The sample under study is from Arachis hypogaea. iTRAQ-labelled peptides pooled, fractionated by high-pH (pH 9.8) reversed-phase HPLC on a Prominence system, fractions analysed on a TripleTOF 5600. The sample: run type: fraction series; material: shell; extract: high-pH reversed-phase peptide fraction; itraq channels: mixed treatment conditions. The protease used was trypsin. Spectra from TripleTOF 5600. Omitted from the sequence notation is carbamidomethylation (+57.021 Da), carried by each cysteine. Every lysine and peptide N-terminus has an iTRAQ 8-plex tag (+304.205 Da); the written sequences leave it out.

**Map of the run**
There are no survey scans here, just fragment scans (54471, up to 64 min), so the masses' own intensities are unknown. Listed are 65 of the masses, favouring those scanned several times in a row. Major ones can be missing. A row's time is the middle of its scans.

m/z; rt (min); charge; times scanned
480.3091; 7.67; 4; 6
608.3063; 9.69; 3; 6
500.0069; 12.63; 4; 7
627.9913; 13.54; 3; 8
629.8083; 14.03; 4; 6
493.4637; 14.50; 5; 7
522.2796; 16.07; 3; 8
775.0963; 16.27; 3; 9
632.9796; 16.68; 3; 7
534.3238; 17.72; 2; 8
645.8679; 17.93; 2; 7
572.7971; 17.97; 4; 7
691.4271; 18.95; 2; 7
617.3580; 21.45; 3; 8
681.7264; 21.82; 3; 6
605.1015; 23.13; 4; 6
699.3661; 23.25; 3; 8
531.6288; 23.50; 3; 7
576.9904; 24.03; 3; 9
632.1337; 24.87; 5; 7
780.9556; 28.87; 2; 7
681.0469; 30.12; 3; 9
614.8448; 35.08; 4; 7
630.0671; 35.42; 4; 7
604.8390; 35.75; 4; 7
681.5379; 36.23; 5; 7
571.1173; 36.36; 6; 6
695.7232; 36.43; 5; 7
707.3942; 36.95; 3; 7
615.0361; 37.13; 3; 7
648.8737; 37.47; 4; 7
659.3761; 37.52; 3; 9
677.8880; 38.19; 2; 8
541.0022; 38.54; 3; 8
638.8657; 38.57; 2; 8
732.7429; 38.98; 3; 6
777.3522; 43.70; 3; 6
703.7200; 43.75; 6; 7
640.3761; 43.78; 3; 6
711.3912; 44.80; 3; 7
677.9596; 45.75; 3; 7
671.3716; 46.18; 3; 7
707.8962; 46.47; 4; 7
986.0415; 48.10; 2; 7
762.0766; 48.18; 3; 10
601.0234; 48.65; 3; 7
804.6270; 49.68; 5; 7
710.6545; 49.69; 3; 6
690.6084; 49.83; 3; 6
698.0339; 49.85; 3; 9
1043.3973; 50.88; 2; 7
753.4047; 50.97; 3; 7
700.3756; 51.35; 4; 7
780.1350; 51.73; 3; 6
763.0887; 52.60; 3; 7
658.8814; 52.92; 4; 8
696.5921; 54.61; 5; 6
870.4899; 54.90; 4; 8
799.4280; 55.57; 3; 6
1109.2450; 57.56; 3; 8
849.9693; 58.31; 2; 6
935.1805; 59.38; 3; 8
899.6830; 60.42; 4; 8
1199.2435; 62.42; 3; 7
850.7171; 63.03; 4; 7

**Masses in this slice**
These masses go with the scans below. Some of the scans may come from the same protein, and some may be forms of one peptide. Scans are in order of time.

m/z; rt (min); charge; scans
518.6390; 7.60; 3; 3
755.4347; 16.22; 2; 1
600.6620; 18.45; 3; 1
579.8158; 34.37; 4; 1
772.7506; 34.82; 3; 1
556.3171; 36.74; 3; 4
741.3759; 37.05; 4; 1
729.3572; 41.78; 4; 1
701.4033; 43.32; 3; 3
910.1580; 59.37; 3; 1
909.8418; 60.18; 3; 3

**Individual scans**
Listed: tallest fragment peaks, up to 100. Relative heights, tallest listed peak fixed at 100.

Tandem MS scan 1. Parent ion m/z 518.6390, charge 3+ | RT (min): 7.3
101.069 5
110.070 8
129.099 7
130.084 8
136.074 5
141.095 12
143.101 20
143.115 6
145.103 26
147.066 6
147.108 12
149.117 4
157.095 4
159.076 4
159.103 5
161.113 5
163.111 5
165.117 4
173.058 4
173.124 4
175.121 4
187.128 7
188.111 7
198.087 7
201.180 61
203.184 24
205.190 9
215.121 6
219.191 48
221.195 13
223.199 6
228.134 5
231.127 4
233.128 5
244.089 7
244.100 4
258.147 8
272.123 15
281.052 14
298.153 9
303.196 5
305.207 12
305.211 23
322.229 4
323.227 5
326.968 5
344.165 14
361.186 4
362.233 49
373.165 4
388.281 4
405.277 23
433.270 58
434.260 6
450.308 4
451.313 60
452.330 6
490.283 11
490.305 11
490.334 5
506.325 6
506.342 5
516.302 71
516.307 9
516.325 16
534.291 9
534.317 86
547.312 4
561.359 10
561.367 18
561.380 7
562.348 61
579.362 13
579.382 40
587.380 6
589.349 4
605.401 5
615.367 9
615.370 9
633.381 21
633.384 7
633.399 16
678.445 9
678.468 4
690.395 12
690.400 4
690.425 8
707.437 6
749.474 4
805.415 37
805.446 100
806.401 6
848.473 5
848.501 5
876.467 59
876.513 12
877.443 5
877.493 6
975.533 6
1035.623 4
Candidate: GATVGDAVQK (prob. 99%)
Peaks accounted for:
- 101.069: immonium Q
- 157.095: int(VG)
- 228.134: int(VQ)
- 244.089: int(GDA)
- 272.123: int(VGD)
- 305.211: cleaved tag
- 362.233: b1
- 405.277: a2
- 433.270: b2
- 451.313: y1
- 506.325: a3
- 516.307: b3-H2O
- 534.317: b3
- 561.367: y2-H2O
- 562.348: y2-NH3
- 579.382: y2
- 615.370: b4-H2O
- 633.384: b4
- 678.445: y3
- 690.400: b5
- 749.474: y4
- 805.446: b6
- 848.473: a7
- 876.467: b7
- 975.533: b8

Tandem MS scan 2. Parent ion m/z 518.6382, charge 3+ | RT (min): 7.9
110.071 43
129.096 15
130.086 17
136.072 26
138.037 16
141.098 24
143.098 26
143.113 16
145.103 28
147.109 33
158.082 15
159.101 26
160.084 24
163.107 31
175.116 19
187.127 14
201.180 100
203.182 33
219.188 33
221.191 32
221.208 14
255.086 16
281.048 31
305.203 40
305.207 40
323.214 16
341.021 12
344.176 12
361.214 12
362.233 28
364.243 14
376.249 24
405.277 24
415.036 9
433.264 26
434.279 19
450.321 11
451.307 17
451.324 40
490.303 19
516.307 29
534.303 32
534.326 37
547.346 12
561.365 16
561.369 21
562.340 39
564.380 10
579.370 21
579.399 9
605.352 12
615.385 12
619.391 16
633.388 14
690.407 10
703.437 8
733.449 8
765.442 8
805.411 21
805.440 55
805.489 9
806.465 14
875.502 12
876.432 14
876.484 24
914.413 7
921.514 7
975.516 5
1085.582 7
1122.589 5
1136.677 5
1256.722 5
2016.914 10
The same precursor as scan 1. The peaks in common include scan 1's b2, b3, b4, b5, b6, b7, y1 and y2.
Candidate: GATVGDAVQK (prob. 99%)
Peaks accounted for:
- 362.233: b1
- 405.277: a2
- 433.264: b2
- 451.324: y1
- 516.307: b3-H2O
- 534.326: b3
- 561.365: y2-H2O
- 562.340: y2-NH3
- 579.370: y2
- 615.385: b4-H2O
- 633.388: b4
- 690.407: b5
- 805.440: b6
- 876.484: b7
- 921.514: y6
- 1085.582: b9-H2O

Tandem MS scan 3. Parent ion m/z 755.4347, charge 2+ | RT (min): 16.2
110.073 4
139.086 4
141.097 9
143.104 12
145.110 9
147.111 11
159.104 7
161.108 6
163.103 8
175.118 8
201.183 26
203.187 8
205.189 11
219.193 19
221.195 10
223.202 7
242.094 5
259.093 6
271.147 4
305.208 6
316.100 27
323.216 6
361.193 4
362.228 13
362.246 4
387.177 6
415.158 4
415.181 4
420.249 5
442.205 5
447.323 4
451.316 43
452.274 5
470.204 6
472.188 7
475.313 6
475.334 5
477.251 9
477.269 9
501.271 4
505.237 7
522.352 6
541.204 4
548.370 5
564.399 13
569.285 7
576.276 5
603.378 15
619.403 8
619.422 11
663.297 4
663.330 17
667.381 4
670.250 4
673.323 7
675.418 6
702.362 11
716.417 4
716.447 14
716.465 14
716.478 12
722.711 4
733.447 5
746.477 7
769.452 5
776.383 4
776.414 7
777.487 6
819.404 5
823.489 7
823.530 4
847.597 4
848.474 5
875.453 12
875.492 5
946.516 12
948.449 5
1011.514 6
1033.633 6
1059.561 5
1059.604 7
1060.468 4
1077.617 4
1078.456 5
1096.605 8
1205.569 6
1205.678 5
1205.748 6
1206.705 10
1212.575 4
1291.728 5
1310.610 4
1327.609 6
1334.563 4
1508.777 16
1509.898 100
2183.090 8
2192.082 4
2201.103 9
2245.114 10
Candidate: no confident match

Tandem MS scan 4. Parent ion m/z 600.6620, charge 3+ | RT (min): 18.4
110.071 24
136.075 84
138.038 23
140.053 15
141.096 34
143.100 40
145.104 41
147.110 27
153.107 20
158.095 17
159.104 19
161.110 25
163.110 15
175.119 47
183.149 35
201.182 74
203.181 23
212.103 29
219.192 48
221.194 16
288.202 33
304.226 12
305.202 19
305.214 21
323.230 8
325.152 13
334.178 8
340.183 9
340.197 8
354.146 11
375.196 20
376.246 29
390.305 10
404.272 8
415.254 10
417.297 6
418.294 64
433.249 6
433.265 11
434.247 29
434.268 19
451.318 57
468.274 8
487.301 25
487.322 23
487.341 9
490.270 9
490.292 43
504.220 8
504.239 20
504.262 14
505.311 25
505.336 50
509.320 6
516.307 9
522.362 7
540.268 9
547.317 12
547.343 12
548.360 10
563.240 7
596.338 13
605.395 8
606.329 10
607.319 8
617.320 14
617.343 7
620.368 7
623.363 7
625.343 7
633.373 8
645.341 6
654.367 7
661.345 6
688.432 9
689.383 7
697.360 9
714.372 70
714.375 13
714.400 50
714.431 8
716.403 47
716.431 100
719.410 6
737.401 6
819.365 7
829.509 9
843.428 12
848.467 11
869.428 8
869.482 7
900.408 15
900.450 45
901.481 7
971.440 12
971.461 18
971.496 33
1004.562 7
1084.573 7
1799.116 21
Candidate: ISPNIAGEPIEAER (prob. 99%)
Peaks accounted for:
- 158.095: y1-NH3
- 175.119: y1
- 305.214: cleaved tag
- 375.196: y3
- 390.305: a1
- 418.294: b1
- 487.322: b2-H2O
- 504.239: y4
- 505.336: b2
- 540.268: int(PIEAE)
- 617.320: y5
- 688.432: a4
- 697.360: y6-NH3
- 714.375: y6
- 716.431: b4
- 829.509: b5
- 843.428: y7
- 900.450: y8
- 971.496: y9
- 1084.573: y10

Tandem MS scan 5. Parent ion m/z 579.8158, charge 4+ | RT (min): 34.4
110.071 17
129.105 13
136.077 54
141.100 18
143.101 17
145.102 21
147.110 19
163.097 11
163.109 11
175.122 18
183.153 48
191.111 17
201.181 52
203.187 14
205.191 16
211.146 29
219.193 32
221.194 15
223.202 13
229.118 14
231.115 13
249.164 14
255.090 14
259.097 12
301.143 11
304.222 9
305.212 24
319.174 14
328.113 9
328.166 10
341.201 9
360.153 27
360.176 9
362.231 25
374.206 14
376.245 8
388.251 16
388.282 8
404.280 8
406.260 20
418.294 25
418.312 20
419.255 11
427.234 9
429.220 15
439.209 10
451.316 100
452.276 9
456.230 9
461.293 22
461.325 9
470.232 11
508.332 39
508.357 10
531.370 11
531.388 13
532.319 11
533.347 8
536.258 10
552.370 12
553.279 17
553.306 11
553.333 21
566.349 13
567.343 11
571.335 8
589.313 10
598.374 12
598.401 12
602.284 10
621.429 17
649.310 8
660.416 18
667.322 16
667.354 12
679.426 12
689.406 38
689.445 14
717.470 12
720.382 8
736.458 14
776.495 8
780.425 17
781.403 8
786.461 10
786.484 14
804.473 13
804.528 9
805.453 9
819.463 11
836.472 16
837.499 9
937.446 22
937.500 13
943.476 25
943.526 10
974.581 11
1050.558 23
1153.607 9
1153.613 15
Candidate: TFPDDGLLPIYINPHSGR (prob. 99%)
Peaks accounted for:
- 110.071: immonium H
- 136.077: immonium Y
- 175.122: y1
- 305.212: cleaved tag
- 319.174: y3
- 406.260: b1
- 439.209: y4-NH3
- 456.230: y4
- 536.258: y5-NH3
- 553.279: y5
- 553.333: b2
- 649.310: y6-H2O
- 667.322: y6
- 780.425: y7
- 937.446: b6
- 943.476: y8
- 1050.558: b7
- 1153.613: y10

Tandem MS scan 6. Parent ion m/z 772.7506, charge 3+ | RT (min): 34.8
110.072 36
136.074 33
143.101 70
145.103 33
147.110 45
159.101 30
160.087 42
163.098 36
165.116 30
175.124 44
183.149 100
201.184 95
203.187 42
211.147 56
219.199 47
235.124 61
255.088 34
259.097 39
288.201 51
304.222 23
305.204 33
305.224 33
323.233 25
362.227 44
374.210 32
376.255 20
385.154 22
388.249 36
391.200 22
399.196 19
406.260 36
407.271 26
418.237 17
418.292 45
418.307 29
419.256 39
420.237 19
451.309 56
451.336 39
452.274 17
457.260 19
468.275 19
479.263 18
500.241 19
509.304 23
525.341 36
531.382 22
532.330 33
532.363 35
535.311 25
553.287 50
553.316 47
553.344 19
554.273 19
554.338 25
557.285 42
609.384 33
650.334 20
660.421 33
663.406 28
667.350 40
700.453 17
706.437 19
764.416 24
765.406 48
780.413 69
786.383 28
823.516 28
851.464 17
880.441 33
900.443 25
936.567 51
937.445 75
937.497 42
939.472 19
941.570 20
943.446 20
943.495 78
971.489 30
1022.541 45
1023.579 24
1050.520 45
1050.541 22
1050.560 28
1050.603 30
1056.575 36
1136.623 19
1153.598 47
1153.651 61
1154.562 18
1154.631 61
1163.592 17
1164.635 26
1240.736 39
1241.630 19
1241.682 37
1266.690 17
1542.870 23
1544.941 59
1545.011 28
Same neutral mass as scan 5, in a different charge state and at about the same time. Shared peaks include scan 5's b1, b6, b7, y5, y7 and y10.
Candidate: TFPDDGLLPIYINPHSGR (prob. 99%)
Peaks accounted for:
- 110.072: immonium H
- 136.074: immonium Y
- 160.087: y3^2
- 406.260: b1
- 525.341: a2
- 535.311: b2-H2O
- 553.287: y5
- 765.406: b4
- 780.413: y7
- 880.441: b5
- 937.445: b6
- 1022.541: a7
- 1050.541: b7
- 1056.575: y9
- 1153.598: y10
- 1266.690: y11

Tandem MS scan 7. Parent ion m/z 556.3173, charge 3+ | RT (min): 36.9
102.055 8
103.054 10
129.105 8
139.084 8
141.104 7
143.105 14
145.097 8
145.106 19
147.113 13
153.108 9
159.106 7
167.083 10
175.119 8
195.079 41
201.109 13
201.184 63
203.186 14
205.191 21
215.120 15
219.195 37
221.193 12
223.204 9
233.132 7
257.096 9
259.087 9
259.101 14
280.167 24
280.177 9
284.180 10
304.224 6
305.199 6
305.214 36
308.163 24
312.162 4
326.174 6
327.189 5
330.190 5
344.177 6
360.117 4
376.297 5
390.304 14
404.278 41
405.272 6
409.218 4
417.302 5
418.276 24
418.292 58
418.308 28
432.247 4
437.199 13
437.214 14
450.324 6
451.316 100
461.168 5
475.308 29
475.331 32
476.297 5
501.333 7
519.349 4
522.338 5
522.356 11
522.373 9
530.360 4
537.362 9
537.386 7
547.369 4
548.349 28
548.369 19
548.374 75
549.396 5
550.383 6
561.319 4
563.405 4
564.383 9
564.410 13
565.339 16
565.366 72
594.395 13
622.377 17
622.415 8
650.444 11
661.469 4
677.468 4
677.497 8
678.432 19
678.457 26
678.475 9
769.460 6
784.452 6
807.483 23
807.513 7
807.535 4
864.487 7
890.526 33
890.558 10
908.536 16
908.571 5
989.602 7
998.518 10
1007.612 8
Candidate: VAFFNDFAK (prob. 90%)
Peaks accounted for:
- 305.214: cleaved tag
- 404.278: b1
- 451.316: y1
- 522.356: y2
- 594.395: a3
- 622.377: b3
- 769.460: b4
- 784.452: y4
- 998.518: b6

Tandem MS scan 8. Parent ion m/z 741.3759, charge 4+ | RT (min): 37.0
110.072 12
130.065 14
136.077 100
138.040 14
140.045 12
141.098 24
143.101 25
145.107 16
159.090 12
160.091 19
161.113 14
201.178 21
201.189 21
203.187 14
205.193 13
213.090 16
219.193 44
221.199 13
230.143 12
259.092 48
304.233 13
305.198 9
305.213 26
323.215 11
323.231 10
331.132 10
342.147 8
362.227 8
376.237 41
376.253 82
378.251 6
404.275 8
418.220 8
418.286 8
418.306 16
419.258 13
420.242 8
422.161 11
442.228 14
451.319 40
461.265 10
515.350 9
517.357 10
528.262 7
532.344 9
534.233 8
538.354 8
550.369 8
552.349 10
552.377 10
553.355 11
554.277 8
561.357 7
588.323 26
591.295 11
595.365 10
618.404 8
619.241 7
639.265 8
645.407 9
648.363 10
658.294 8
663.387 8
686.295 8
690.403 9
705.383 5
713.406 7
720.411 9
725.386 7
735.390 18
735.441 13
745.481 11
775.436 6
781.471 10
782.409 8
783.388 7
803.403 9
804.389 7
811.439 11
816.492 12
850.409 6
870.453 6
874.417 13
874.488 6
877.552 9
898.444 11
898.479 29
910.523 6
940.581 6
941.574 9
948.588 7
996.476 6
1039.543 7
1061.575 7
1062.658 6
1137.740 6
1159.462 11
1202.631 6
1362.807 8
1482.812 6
Candidate: APN[Deamidated]FYYTQEDILYEETQTK (prob. 98%)
Peaks accounted for:
- 136.077: immonium Y
- 305.213: cleaved tag
- 376.253: b1
- 451.319: y1
- 588.323: b3
- 663.387: y3-NH3
- 735.390: b4
- 781.471: y4
- 898.444: b5
- 910.523: y5
- 1039.543: y6
- 1202.631: y7

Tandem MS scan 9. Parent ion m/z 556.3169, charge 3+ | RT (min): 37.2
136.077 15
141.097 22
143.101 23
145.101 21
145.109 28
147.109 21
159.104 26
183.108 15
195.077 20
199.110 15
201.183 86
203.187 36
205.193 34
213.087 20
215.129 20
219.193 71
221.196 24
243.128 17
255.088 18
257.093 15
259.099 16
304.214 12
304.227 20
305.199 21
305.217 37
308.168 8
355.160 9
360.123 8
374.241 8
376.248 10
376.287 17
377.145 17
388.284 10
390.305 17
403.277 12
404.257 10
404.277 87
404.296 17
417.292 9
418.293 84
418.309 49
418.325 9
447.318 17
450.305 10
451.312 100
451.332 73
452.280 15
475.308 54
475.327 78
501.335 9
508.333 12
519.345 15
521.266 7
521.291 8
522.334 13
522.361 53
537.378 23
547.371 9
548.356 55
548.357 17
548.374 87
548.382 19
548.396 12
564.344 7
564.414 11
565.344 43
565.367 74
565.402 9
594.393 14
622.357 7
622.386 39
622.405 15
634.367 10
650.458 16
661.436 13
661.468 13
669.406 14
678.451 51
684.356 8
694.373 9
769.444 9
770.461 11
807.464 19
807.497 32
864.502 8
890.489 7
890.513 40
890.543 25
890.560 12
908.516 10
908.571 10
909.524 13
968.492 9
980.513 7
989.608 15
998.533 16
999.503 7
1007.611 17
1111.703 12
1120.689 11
The same precursor as scan 7 and at about the same time. Shared peaks include scan 7's b1, b3, b4, b6, y1 and y2.
Candidate: VAFFNDFAK (prob. 99%)
Peaks accounted for:
- 376.287: a1
- 404.277: b1
- 447.318: a2
- 451.312: y1
- 475.327: b2
- 522.361: y2
- 594.393: a3
- 622.386: b3
- 769.444: b4
- 980.513: b6-H2O
- 998.533: b6

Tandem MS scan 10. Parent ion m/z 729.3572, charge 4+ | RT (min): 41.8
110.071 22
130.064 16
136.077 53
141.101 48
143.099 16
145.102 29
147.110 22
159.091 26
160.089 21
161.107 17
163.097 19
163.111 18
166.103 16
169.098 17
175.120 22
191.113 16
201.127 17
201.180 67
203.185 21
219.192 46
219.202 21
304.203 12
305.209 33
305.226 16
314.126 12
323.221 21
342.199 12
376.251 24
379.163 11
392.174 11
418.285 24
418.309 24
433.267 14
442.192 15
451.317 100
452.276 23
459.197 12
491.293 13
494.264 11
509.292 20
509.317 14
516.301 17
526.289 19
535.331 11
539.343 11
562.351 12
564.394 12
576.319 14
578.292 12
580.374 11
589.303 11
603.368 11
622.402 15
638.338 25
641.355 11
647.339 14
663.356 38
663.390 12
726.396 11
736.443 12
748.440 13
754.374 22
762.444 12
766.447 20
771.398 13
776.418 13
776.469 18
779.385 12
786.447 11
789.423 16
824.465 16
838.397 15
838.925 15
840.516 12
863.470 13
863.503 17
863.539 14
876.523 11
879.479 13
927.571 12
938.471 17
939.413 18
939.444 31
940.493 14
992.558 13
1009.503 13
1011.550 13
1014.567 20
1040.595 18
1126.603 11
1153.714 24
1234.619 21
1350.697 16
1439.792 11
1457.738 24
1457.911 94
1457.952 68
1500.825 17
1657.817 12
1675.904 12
Candidate: FGEWDVSNPASADGYTHIFNQVR (prob. 90%)
Peaks accounted for:
- 110.071: immonium H
- 136.077: immonium Y
- 159.091: immonium W
- 175.120: y1
- 305.209: cleaved tag
- 452.276: b1
- 491.293: b2-H2O
- 509.292: b2
- 589.303: y9^2
- 638.338: b3
- 663.356: y5
- 754.374: y13^2
- 838.397: y15^2
- 939.444: b5
- 1234.619: y10
- 1657.817: y15-H2O

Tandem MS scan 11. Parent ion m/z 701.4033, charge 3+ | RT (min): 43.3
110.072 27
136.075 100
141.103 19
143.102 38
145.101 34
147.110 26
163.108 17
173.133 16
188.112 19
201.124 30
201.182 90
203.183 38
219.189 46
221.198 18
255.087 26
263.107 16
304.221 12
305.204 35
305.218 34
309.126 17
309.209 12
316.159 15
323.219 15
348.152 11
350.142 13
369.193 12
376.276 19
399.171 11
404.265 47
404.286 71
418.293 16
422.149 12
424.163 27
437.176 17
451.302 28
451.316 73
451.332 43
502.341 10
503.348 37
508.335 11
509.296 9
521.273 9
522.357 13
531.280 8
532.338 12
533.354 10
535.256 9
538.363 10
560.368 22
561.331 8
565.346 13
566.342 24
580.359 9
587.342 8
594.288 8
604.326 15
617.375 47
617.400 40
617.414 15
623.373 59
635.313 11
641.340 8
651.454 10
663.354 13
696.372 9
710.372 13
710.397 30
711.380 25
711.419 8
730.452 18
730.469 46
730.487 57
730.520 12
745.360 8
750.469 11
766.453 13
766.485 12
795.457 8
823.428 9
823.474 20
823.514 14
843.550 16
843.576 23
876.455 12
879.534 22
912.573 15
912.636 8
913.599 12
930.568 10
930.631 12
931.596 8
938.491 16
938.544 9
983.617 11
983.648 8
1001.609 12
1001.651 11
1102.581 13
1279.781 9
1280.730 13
Candidate: VVGGLLSAYDLSGDK (prob. 99%)
Peaks accounted for:
- 136.075: immonium Y
- 404.286: b1
- 451.316: y1
- 503.348: b2
- 560.368: b3
- 566.342: y2
- 617.400: b4
- 623.373: y3
- 710.397: y4
- 730.469: b5
- 823.474: y5
- 843.550: b6
- 912.573: b7-H2O
- 938.491: y6
- 983.617: b8-H2O

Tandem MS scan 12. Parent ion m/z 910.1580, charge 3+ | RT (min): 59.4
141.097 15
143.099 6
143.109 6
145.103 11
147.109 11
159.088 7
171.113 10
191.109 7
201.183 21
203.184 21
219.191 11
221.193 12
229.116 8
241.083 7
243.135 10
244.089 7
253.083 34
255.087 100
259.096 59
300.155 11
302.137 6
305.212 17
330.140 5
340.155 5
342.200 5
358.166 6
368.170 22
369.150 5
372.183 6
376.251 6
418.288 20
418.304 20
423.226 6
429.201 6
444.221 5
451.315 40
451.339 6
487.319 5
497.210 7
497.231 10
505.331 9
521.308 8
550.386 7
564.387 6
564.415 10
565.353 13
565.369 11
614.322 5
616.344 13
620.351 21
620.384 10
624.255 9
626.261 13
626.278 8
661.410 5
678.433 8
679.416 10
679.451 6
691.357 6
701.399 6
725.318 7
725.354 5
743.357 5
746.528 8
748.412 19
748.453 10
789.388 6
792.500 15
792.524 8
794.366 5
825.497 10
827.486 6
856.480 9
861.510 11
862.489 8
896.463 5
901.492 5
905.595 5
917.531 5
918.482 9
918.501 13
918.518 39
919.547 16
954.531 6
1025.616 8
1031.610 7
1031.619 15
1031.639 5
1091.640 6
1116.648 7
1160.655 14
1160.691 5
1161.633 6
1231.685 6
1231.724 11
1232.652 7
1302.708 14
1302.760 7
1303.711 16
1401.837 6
Candidate: LSN[Deamidated]QLGLEAAVEATAEFLNK picked at isotope +1 (prob. 85%) / LSN[Deamidated]QLGLEAAVEATAEFLN[Deamidated]K (prob. 5%)
Peaks accounted for (best match):
- 300.155: int(GLE)
- 302.137: int(EAT)
- 305.212: cleaved tag
- 418.304: b1
- 451.315: y1
- 487.319: b2-H2O
- 505.331: b2
- 565.369: y2
- 620.351: b3
- 661.410: y3-NH3
- 678.433: y3
- 748.412: b4
- 861.510: b5
- 901.492: b6-NH3
- 918.518: b6
- 1031.610: b7
- 1160.655: b8
- 1231.685: b9
- 1302.708: b10
- 1303.711: b10 M+1

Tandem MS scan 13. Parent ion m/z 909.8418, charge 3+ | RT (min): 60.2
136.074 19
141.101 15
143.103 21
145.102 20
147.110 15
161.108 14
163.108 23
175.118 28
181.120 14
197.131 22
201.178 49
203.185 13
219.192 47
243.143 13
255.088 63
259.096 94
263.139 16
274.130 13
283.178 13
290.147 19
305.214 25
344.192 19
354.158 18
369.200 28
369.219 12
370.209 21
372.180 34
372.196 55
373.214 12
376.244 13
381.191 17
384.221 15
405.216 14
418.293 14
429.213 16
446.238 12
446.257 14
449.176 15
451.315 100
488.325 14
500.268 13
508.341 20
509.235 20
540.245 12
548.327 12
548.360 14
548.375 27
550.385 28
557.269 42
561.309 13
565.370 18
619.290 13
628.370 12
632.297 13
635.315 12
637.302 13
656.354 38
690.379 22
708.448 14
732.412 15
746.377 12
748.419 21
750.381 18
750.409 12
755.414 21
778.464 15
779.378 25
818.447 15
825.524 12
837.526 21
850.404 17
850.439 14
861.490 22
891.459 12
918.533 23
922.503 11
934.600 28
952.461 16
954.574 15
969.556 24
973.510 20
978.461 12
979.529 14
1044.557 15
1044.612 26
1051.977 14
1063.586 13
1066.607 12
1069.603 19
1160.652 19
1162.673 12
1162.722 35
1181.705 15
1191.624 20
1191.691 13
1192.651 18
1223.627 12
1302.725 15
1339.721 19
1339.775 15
Candidate: LSN[Deamidated]QLGLEAAVEATAEFLNK (prob. 60%) / LSNQ[Deamidated]LGLEAAVEATAEFLNK (prob. 15%)
Peaks accounted for (best match):
- 305.214: cleaved tag
- 418.293: b1
- 451.315: y1
- 548.327: y2-NH3
- 565.370: y2
- 748.419: b4
- 825.524: y4
- 861.490: b5
- 918.533: b6
- 954.574: y5
- 1160.652: b8
- 1302.725: b10

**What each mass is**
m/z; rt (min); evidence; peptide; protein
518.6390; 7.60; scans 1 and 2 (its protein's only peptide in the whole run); GATVGDAVQK; Mitochondrial phosphate carrier protein (A0A444YS77) (rests on one peptide)
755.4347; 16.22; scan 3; no label; -
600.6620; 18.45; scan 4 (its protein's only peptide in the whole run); ISPNIAGEPIEAER; Terpene cyclase/mutase family member (A0A445B827) (rests on one peptide)
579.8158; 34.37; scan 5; TFPDDGLLPIYINPHSGR; alpha-1,2-Mannosidase (A0A445BQU4)
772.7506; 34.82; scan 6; TFPDDGLLPIYINPHSGR; alpha-1,2-Mannosidase (A0A445BQU4)
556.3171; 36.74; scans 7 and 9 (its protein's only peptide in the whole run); VAFFNDFAK; Peroxidase (A0A444YDQ8) (rests on one peptide)
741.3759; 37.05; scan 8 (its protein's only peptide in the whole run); APN[Deamidated]FYYTQEDILYEETQTK; PRISE-like Rossmann-fold domain-containing protein (A0A445D0U4) (rests on one peptide)
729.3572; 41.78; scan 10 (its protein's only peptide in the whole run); FGEWDVSNPASADGYTHIFNQVR; RIN4 pathogenic type III effector avirulence factor Avr cleavage site domain-containing protein (A0A445BMZ4) (rests on one peptide)
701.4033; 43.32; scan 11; VVGGLLSAYDLSGDK; alpha-1,2-Mannosidase (A0A445BQU4)
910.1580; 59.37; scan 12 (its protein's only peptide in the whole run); LSN[Deamidated]QLGLEAAVEATAEFLNK picked at isotope +1; pyruvate decarboxylase (A0A445DF95) (rests on one peptide)
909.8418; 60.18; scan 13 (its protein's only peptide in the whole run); LSN[Deamidated]QLGLEAAVEATAEFLNK (uncertain); pyruvate decarboxylase (A0A445DF95), if the peptide is right (rests on one peptide)

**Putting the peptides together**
- Scans 5, 6 and 11: 2 peptides of alpha-1,2-Mannosidase (Ahy_A09g046753, A0A445BQU4). These scans cover residues 199-213 and 296-313 of its 592 residues.